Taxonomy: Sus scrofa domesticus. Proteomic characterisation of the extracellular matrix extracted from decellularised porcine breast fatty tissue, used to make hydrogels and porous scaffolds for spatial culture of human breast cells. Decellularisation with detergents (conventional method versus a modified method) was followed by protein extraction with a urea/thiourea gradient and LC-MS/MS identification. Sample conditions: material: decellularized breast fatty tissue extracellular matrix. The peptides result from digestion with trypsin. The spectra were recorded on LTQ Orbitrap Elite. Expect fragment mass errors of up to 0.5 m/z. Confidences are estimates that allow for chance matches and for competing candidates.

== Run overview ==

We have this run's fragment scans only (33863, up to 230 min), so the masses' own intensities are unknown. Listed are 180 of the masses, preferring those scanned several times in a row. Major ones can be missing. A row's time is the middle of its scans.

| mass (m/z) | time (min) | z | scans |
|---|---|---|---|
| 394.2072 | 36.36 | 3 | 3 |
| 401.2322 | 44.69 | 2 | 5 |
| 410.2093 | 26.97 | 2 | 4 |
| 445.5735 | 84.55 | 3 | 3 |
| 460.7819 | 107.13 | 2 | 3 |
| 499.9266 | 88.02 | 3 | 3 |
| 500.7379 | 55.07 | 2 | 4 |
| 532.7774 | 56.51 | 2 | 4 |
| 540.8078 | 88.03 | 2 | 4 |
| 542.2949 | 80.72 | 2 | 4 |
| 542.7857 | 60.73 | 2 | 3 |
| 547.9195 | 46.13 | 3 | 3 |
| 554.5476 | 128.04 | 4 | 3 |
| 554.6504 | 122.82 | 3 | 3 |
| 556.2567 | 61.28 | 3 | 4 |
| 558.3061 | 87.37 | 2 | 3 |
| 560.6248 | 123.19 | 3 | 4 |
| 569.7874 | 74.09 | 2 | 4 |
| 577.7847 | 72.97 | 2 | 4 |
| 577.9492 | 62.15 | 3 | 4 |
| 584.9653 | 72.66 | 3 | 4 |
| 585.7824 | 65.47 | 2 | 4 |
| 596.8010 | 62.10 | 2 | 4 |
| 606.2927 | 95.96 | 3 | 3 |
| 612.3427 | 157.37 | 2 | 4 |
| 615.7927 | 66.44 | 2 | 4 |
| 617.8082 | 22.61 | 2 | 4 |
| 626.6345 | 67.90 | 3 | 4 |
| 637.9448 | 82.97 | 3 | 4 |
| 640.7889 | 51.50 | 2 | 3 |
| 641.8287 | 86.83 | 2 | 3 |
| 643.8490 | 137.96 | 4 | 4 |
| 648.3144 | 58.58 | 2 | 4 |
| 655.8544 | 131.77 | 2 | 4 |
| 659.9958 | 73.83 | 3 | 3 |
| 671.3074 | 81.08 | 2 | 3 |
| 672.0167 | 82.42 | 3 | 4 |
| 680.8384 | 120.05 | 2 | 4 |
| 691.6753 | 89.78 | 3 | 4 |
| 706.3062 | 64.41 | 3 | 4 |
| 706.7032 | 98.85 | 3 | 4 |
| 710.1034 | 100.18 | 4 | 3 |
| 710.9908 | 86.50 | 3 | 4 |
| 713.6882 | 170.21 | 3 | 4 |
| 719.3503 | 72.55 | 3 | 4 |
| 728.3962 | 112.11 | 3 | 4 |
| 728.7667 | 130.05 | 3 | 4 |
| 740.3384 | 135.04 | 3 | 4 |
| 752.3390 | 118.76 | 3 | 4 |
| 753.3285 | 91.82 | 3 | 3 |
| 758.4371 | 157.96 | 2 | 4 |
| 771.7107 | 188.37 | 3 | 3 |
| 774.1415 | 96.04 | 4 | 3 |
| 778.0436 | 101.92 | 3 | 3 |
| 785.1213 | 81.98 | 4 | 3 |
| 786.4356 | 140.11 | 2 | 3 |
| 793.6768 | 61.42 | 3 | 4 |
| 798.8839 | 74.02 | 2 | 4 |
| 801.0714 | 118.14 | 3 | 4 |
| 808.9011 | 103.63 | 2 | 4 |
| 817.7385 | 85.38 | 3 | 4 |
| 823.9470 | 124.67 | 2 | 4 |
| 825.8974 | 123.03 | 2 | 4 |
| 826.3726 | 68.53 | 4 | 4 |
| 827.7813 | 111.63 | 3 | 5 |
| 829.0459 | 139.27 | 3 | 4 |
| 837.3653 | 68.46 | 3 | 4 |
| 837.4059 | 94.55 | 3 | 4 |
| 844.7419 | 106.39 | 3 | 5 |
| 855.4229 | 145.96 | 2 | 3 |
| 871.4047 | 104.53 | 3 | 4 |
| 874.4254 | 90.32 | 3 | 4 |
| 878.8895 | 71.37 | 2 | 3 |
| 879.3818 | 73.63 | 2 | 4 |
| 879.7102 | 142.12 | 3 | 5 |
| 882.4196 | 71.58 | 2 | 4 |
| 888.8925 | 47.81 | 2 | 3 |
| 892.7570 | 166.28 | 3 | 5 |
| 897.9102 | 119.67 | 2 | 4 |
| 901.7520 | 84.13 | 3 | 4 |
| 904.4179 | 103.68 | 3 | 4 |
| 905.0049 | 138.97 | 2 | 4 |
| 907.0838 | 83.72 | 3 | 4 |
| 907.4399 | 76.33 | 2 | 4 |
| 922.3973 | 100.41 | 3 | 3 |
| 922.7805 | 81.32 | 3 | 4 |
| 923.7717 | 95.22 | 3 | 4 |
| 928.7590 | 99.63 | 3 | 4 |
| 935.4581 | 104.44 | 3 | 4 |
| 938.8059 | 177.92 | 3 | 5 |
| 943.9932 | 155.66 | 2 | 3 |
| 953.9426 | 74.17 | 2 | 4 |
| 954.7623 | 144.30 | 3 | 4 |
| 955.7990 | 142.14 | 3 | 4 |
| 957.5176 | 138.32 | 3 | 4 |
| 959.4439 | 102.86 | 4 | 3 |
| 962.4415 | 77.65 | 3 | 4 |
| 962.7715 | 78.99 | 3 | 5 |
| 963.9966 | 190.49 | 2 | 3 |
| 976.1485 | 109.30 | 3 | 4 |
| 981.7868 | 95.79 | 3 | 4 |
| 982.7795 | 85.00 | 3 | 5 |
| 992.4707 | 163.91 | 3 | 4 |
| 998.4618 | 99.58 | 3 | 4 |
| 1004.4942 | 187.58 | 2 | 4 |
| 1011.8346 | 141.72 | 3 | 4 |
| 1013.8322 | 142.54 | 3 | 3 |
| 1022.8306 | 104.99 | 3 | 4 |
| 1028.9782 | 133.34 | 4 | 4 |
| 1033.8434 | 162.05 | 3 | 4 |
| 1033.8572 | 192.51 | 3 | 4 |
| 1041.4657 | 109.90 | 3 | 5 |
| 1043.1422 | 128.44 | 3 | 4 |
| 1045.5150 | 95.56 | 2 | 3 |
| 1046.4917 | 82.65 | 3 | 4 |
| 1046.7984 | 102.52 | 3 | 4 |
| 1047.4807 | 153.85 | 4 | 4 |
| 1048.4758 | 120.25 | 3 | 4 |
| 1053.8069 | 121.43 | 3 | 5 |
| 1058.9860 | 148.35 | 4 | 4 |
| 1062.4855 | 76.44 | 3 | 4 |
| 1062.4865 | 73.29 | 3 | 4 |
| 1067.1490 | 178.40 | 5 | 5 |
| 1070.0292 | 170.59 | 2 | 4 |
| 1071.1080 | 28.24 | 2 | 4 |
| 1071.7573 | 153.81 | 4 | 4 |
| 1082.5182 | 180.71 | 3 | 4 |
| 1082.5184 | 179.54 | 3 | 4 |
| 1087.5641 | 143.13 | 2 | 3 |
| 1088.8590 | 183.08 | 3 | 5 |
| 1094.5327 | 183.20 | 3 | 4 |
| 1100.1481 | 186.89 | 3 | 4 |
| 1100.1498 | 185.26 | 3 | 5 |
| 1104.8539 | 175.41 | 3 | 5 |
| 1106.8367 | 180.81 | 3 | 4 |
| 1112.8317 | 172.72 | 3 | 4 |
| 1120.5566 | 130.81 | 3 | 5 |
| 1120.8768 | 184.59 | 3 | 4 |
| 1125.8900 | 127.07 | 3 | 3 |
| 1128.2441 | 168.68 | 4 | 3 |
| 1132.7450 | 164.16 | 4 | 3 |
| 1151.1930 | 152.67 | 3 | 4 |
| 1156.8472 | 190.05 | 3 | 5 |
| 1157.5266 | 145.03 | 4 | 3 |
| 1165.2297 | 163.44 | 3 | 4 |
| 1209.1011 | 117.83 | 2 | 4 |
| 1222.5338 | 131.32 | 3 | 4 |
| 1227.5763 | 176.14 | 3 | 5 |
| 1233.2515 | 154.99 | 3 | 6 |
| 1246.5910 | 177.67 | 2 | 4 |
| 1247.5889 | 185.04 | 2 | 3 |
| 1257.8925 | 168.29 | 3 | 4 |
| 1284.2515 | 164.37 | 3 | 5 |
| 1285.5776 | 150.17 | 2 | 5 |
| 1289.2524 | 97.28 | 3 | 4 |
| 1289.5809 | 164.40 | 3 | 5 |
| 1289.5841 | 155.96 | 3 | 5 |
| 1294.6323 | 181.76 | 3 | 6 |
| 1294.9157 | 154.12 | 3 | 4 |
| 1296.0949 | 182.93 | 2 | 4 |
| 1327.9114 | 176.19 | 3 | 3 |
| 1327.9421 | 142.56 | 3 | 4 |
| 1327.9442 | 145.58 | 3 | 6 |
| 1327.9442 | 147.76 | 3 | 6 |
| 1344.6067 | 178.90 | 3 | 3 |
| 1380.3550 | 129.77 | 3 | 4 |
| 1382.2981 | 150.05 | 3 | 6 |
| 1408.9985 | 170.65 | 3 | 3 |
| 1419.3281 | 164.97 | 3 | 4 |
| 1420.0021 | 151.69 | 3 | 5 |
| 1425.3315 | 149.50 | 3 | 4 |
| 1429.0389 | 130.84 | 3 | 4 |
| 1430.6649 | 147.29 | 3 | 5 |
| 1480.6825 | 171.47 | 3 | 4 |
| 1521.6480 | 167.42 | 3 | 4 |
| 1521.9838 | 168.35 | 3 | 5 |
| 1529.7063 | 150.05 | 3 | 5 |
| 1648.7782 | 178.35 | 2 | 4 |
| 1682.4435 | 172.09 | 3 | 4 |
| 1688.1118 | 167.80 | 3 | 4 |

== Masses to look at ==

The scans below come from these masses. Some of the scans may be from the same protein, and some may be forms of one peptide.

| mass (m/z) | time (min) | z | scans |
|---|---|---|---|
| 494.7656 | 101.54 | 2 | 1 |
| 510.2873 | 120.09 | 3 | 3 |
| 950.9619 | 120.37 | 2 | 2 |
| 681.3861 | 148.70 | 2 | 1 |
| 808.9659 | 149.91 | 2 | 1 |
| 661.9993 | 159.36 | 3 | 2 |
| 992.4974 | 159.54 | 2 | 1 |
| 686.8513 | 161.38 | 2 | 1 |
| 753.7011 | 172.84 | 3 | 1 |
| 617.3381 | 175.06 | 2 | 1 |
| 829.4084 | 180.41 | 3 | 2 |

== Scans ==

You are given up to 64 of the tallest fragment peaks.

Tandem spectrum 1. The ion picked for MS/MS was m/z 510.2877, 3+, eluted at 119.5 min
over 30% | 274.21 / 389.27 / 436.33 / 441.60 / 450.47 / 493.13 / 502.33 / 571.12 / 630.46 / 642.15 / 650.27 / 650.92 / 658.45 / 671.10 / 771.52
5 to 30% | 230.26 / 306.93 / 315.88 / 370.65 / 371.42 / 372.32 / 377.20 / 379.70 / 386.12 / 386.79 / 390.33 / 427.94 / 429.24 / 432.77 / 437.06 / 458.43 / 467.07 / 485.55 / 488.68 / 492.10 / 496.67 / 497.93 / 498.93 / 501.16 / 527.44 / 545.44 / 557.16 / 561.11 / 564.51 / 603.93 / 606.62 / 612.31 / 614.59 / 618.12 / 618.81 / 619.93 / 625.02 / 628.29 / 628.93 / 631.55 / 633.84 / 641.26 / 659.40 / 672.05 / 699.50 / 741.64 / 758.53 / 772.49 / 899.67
Fragment ions:
mz,ion
230.26,b2
274.21,y2
315.88,y5²⁺
379.70,y6²⁺
389.27,y3
390.33,y3 13C
436.33,y7²⁺
450.47,b7²⁺
493.13,y8²⁺
502.33,y4
545.44,b4
571.12,b9²⁺
630.46,y5
631.55,y5 13C
650.27,y10²⁺
658.45,b5
659.40,b5 13C
758.53,y6
771.52,b6
772.49,b6 13C
899.67,b7
Best match: TKWELLQQIDVR, confident

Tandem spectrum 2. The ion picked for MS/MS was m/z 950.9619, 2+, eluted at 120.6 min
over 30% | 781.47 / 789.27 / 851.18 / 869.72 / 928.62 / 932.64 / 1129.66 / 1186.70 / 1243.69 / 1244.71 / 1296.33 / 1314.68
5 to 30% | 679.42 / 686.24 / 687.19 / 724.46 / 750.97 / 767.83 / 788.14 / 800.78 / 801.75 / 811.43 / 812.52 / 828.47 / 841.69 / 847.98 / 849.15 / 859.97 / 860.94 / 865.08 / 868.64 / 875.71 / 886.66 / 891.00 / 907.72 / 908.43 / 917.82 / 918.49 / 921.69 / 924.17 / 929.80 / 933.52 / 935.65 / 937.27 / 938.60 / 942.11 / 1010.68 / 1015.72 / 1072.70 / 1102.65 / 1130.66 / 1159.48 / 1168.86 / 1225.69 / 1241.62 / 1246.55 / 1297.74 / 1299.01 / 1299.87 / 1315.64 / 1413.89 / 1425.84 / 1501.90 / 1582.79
Fragment ions:
mz,ion
724.46,y8
750.97,y18²⁺
781.47,y9
851.18,y20²⁺
868.64,b11-H2O
886.66,b11
907.72,y21²⁺
928.62,y10
929.80,y10 13C
942.11,p-H2O²⁺
1015.72,y11
1072.70,y12
1102.65,b13-H2O
1129.66,y13
1130.66,y13 13C
1186.70,y14
1225.69,y15-H2O
1243.69,y15
1244.71,y15 13C
1297.74,y16-NH3
1314.68,y16
1315.64,y16 13C
1413.89,y17
1582.79,b19
Best match: SISISVAGGGGSFGSGGGFGSR, confident

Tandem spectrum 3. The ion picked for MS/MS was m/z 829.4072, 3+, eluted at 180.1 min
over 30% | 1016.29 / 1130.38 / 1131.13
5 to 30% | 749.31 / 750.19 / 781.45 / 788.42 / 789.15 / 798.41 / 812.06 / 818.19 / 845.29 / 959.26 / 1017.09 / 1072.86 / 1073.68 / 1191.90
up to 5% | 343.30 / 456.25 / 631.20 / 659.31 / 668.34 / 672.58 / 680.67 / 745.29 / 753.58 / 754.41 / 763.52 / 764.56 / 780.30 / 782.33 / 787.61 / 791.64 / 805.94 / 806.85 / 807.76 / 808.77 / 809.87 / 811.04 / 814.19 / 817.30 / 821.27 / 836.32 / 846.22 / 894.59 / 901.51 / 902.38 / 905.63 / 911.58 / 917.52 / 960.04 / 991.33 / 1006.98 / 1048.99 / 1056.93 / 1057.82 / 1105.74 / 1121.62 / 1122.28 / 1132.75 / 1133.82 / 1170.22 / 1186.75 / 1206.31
Fragment ions:
mz,ion
456.25,b4
668.34,b6-NH3
788.42,y13²⁺
798.41,b7
845.29,y14²⁺
901.51,y15²⁺
911.58,b8
917.52,y7
959.26,y16²⁺
1016.29,y17²⁺
1072.86,y18²⁺
1130.38,y19²⁺
1186.75,y20²⁺
Best match: NLDLNDIISEVQSQYEEIAHR, confident

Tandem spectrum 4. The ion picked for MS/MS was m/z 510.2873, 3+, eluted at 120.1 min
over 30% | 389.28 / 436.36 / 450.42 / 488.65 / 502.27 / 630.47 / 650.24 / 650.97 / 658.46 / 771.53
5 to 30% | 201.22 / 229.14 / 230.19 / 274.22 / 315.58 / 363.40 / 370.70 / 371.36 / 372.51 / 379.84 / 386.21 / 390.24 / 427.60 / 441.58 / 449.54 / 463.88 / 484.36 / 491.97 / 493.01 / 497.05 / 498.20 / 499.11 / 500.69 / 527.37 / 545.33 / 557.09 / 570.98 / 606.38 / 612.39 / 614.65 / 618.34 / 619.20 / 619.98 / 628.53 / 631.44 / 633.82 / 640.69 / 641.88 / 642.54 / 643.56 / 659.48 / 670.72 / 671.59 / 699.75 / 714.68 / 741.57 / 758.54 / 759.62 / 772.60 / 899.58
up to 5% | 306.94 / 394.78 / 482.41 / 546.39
The same precursor as scan 1. Recurring here: that scan's y3, y4, y5, y6, y6²⁺, y7²⁺, y8²⁺ and y10²⁺.
Fragment ions:
mz,ion
230.19,b2
274.22,y2
379.84,y6²⁺
386.21,b6²⁺
389.28,y3
390.24,y3 13C
436.36,y7²⁺
450.42,b7²⁺
493.01,y8²⁺
502.27,y4
527.37,b4-H2O
545.33,b4
546.39,b4 13C
570.98,b9²⁺
612.39,y5-H2O
628.53,b10²⁺
630.47,y5
631.44,y5 13C
650.24,y10²⁺
658.46,b5
659.48,b5 13C
714.68,y11²⁺
758.54,y6
759.62,y6 13C
771.53,b6
772.60,b6 13C
899.58,b7
Best match: TKWELLQQIDVR, confident

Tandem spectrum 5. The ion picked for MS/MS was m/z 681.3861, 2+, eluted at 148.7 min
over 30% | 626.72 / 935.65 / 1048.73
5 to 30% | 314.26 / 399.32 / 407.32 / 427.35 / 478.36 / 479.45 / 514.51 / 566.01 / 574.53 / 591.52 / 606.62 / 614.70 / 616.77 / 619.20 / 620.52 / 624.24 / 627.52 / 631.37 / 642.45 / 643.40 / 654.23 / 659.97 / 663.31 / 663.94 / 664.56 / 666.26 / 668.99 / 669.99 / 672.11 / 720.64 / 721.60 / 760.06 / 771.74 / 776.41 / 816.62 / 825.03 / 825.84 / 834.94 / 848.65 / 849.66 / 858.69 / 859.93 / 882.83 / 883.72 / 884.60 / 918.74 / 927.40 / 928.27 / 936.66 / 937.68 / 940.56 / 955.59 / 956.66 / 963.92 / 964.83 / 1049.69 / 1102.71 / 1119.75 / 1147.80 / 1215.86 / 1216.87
Fragment ions:
mz,ion
314.26,b3
399.32,a4
407.32,y3
427.35,b4
478.36,y4
479.45,y4 13C
514.51,b5
574.53,y10²⁺ or y5-NH3
591.52,y5
642.45,b6
720.64,y6
848.65,y7
849.66,y7 13C
884.60,b8
935.65,y8
936.66,y8 13C
955.59,b9
956.66,b9 13C
1048.73,y9
1049.69,y9 13C
1102.71,b10
1147.80,y10
1215.86,b11
1216.87,b11 13C
Best match: VDVLSQELAFLK, confident

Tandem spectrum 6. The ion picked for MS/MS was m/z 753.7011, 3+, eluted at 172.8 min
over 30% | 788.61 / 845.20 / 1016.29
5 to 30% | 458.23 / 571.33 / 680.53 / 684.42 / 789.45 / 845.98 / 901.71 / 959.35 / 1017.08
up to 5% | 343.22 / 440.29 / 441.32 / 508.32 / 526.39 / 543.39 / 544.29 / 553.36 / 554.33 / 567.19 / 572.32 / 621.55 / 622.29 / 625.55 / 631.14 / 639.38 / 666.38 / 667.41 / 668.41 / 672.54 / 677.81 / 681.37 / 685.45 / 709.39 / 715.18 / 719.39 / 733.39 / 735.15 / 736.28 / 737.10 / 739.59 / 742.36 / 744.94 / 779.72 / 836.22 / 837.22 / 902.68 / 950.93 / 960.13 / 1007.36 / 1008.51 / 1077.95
Against scan 3, this peptide measures about 227.12 Da lighter. Recurring here: scan 3's y13²⁺, y14²⁺, y15²⁺, y16²⁺ and y17²⁺. Shifted by that mass: scan 3's b7 to 571.33 (b5 here), b8 to 684.42 (b6 here).
Fragment ions:
mz,ion
343.22,b3
458.23,b4
543.39,a5
554.33,b5-NH3
571.33,b5
572.32,b5 13C
631.14,y10²⁺
667.41,b6-NH3
668.41,b6-NH3 13C
677.81,y17³⁺
680.53,y11²⁺
684.42,b6
685.45,b6 13C
788.61,y13²⁺
845.20,y14²⁺
901.71,y15²⁺
959.35,y16²⁺
1016.29,y17²⁺
Best match: DLNDIISEVQSQYEEIAHR, confident

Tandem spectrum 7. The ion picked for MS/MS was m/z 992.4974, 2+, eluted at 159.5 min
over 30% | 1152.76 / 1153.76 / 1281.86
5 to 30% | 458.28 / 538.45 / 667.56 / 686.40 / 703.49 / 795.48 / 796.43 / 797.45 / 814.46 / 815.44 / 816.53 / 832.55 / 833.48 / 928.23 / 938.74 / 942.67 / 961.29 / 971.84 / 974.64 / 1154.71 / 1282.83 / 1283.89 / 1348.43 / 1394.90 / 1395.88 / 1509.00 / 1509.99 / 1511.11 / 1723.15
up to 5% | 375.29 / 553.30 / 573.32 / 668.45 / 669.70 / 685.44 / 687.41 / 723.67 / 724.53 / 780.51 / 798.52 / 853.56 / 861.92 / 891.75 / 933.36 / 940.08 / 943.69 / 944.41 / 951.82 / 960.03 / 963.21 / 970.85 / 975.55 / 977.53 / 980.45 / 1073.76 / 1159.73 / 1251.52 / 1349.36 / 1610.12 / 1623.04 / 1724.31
Fragment ions:
mz,ion
375.29,y3
458.28,b4-H2O
538.45,y4
573.32,b5-NH3
667.56,y5
685.44,b6-H2O
686.40,b6-NH3
687.41,b6-NH3 13C
703.49,b6
795.48,y6
814.46,b7-H2O
832.55,b7
833.48,b7 13C
942.67,y7
943.69,y7 13C
1152.76,y9
1153.76,y9 13C
1281.86,y10
1282.83,y10 13C
1394.90,y11
1395.88,y11 13C
1509.00,y12
1509.99,y12 13C
Best match: TC[Carbamidomethyl]TINLEPLFQEYISR, confident

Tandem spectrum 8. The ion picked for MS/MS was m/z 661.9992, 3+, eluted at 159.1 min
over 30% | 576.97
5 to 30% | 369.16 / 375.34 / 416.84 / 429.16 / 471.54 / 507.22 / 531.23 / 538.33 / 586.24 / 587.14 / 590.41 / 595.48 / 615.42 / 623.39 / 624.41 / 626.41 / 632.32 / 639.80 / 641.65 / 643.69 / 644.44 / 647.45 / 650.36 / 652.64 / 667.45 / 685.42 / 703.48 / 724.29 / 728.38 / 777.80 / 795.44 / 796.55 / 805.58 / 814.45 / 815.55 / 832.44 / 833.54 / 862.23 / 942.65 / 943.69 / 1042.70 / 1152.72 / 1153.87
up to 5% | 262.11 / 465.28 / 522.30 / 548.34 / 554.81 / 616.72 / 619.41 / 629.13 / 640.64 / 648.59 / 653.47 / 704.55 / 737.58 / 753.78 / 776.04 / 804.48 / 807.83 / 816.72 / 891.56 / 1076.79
Same neutral mass as scan 7, at another charge and at about the same time. Shared peaks include that scan's b6, b7, y3, y4, y5, y6, y7 and y9.
Fragment ions:
mz,ion
375.34,y3
465.28,b8²⁺
538.33,y4
576.97,y9²⁺
590.41,b5
595.48,b10²⁺
641.65,y10²⁺
650.36,y5-NH3 or b11-H2O²⁺
667.45,y5
685.42,b6-H2O
703.48,b6
704.55,b6 13C
795.44,y6
805.58,b13²⁺
814.45,b7-H2O
815.55,b7-NH3
816.72,b7-NH3 13C
832.44,b7
833.54,b7 13C
862.23,y14²⁺ or b14²⁺
942.65,y7
943.69,y7 13C
1042.70,b9
1152.72,y9
1153.87,y9 13C
Best match: TC[Carbamidomethyl]TINLEPLFQEYISR, confident

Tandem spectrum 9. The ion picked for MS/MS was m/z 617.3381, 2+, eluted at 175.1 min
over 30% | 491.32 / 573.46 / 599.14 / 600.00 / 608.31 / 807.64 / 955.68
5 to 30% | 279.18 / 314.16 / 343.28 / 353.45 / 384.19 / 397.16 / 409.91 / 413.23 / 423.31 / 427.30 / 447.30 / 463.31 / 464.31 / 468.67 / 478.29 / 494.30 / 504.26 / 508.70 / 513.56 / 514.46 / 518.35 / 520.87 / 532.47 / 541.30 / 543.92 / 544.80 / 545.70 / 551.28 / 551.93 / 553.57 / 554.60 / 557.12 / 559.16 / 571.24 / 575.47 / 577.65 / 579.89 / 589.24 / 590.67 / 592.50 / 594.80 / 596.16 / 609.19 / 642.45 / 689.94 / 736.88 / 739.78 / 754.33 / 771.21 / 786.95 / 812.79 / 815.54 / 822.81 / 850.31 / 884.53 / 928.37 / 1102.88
Relative to scan 5, the neutral mass is about 128.10 Da lighter. Recurring here: scan 5's b3, b4, b6, b8 and b9. Moved by the same mass: that scan's y3 to 279.18 (y2 here), y5 to 463.31 (y4 here), y6 to 592.50 (y5 here), y8 to 807.64 (y7 here).
Fragment ions:
mz,ion
279.18,y2
314.16,b3
427.30,b4
463.31,y4
592.50,y5
608.31,p-H2O²⁺
642.45,b6
807.64,y7
884.53,b8
955.68,b9
Best match: VDVLSQELAFL, confident

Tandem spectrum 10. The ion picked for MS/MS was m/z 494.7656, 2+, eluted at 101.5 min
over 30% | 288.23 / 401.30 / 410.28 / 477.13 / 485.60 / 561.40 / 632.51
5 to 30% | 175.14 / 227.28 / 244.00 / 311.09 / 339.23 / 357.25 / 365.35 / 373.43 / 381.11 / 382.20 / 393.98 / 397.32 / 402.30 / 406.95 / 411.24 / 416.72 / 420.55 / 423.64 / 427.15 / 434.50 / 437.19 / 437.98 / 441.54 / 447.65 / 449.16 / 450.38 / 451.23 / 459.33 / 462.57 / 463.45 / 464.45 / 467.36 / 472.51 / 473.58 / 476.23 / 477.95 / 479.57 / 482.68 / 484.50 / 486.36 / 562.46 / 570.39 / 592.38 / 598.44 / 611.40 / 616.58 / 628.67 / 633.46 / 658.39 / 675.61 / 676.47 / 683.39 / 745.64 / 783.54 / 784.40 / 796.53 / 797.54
Fragment ions:
mz,ion
175.14,y1
244.00,b2
288.23,y2
339.23,b3-H2O
357.25,b3
373.43,y6²⁺
401.30,y3
410.28,b4-H2O
485.60,p-H2O²⁺
561.40,y4
562.46,y4 13C
632.51,y5
633.46,y5 13C
683.39,b6-H2O
Best match: ENLAC[Carbamidomethyl]LLR, confident

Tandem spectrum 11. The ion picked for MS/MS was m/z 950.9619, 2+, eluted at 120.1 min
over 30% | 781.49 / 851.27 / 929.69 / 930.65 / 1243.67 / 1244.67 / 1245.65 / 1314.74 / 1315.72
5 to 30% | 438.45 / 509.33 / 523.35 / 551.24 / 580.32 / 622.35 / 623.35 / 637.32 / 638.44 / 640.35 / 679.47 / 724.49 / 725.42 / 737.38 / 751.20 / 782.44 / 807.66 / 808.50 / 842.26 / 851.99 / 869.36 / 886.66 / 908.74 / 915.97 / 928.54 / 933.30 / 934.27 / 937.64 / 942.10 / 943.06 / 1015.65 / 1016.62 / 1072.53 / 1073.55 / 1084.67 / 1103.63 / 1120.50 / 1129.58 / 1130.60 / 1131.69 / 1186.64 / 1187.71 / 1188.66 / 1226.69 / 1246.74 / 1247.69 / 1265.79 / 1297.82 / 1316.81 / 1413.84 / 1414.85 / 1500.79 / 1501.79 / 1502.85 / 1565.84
The same precursor as scan 2 and at about the same time. The peaks in common include scan 2's y12, y13, y14, y15, y16, y17, y18²⁺ and y20²⁺.
Fragment ions:
mz,ion
523.35,y5
580.32,y6
622.35,y15²⁺
637.32,y7
638.44,y7 13C
724.49,y8
725.42,y8 13C
751.20,y18²⁺
781.49,y9
782.44,y9 13C
807.66,y19²⁺
851.27,y20²⁺
886.66,b11
928.54,y10
942.10,p-H2O²⁺
1015.65,y11
1016.62,y11 13C
1072.53,y12
1073.55,y12 13C
1103.63,b13-NH3
1120.50,b13
1129.58,y13
1186.64,y14
1243.67,y15
1314.74,y16
1315.72,y16 13C
1413.84,y17
1500.79,y18
1565.84,b19-NH3
Best match: SISISVAGGGGSFGSGGGFGSR, confident

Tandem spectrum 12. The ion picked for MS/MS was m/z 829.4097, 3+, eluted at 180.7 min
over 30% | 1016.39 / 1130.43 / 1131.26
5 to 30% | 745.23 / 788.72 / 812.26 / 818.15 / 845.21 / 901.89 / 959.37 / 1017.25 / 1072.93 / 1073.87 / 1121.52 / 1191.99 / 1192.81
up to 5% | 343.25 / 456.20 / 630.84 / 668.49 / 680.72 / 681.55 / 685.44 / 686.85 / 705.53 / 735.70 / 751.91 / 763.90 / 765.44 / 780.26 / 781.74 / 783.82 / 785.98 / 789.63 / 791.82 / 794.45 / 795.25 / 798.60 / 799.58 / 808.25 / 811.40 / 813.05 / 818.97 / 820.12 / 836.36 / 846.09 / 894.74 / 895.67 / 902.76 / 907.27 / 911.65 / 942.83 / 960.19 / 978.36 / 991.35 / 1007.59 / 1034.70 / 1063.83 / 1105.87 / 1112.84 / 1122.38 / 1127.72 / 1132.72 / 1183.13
The same precursor as scan 3. Recurring here: that scan's b8, y13²⁺, y14²⁺, y15²⁺, y16²⁺, y17²⁺, y18²⁺ and y19²⁺.
Fragment ions:
mz,ion
343.25,b3
456.20,b4
685.44,b6
788.72,y13²⁺
798.60,b7
845.21,y14²⁺
901.89,y15²⁺
911.65,b8
959.37,y16²⁺
1016.39,y17²⁺
1072.93,y18²⁺
1130.43,y19²⁺
1132.72,y9
Best match: NLDLNDIISEVQSQYEEIAHR, confident

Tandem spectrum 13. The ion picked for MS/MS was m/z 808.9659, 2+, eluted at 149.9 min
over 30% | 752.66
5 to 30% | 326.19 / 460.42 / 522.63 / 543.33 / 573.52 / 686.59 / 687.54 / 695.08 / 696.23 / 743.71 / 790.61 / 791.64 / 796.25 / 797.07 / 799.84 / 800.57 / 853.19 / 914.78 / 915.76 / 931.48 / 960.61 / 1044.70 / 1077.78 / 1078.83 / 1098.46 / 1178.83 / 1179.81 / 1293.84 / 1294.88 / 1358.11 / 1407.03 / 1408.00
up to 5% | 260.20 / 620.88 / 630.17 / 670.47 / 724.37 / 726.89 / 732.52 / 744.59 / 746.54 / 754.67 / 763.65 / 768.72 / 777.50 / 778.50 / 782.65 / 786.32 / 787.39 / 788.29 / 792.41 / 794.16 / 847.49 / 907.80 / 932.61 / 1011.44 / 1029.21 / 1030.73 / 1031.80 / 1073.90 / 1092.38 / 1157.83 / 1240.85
Fragment ions:
mz,ion
260.20,y2
460.42,y4
573.52,y5
686.59,y6
743.71,y13-H2O²⁺
752.66,y13²⁺
782.65,y7-H2O
799.84,p-H2O²⁺
914.78,y8
915.76,y8 13C
931.48,b8
932.61,b8 13C
1044.70,b9
1077.78,y9
1078.83,y9 13C
1157.83,b10
1178.83,y10
1179.81,y10 13C
1240.85,b11-H2O
1293.84,y11
1294.88,y11 13C
1407.03,y12
1408.00,y12 13C
Best match: IPIDTYNNILTVLK, confident

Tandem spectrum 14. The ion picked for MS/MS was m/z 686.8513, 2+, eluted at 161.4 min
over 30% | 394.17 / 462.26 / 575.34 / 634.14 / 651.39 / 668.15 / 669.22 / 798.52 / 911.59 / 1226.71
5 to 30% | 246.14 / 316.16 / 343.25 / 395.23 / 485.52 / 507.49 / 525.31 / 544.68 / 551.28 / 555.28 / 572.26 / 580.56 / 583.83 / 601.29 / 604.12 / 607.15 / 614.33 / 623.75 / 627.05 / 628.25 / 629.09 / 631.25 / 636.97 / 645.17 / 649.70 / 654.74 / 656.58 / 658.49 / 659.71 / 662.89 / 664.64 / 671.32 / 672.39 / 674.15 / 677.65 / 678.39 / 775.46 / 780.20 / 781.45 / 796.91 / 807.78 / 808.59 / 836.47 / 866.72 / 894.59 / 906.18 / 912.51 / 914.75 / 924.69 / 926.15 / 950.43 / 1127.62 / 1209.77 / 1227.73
Compared with scan 12, this peptide measures about 1113.52 Da lighter. Shared peaks include that scan's b3, b7 and b8.
Fragment ions:
mz,ion
246.14,y2
343.25,b3
462.26,y4
575.34,y5
781.45,b7-NH3
798.52,b7
894.59,b8-NH3
911.59,b8
912.51,b8 13C
1127.62,b10
1226.71,b11
1227.73,b11 13C
Best match: NLDLNDIISEVQ, leaning

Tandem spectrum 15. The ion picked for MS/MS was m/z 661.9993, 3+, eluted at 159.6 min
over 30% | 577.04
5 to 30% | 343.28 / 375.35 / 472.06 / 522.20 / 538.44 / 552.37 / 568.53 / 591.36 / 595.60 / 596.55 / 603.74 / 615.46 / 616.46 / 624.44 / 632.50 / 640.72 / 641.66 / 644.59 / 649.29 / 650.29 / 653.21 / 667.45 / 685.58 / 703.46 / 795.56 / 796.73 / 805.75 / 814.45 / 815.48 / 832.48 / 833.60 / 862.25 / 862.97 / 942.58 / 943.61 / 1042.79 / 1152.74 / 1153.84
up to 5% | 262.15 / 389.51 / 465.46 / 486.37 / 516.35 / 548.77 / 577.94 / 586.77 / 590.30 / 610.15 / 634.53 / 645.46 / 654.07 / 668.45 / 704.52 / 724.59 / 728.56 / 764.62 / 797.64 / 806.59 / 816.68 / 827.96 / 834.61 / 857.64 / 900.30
Same precursor as scan 8. Recurring here: scan 8's y3, y4, y5, y6, y7, y9, y9²⁺ and y10²⁺.
Fragment ions:
mz,ion
262.15,b2
375.35,y3
465.46,b8²⁺
538.44,y4
577.04,y9²⁺
590.30,b5
595.60,b10²⁺
641.66,y10²⁺
667.45,y5
703.46,b6
704.52,b6 13C
795.56,y6
796.73,y6 13C
805.75,b13²⁺
814.45,b7-H2O
832.48,b7
833.60,b7 13C
862.25,y14²⁺ or b14²⁺
942.58,y7
943.61,y7 13C
1152.74,y9
1153.84,y9 13C
Best match: TC[Carbamidomethyl]TINLEPLFQEYISR, confident

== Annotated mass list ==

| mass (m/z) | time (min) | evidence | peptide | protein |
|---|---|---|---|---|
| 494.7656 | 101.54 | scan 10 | ENLAC[Carbamidomethyl]LLR | KRT2 (or a close relative) |
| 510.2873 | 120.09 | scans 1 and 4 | TKWELLQQIDVR | KRT2 (or a close relative) |
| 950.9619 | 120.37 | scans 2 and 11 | SISISVAGGGGSFGSGGGFGSR | KRT2 (or a close relative) |
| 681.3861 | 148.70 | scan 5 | VDVLSQELAFLK | KRT2 (or a close relative) |
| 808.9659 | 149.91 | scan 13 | IPIDTYNNILTVLK | Vacuolar protein sorting-associated protein 35 (A0A480X4F2) |
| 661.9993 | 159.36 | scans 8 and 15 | TC[Carbamidomethyl]TINLEPLFQEYISR | KRT2 (or a close relative) |
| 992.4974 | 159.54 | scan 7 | TC[Carbamidomethyl]TINLEPLFQEYISR | KRT2 (or a close relative) |
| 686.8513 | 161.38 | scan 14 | NLDLNDIISEVQ (uncertain) | KRT2 (or a close relative), if the peptide is right |
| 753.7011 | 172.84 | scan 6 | DLNDIISEVQSQYEEIAHR | KRT2 (or a close relative) |
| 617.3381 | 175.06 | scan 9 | VDVLSQELAFL | KRT2 (or a close relative) |
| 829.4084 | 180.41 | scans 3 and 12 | NLDLNDIISEVQSQYEEIAHR | KRT2 (or a close relative) |

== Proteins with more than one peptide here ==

- Scans 1, 2, 3, 4, 5, 6, 7, 8, 9, 10, 11, 12 and 15: 8 peptides of Keratin 2 (KRT2, A0A8D1AGQ1). These scans cover residues 75-96, 219-246, 314-325, 353-373 and 465-472 of its 642 residues. Scan 14 may belong here too.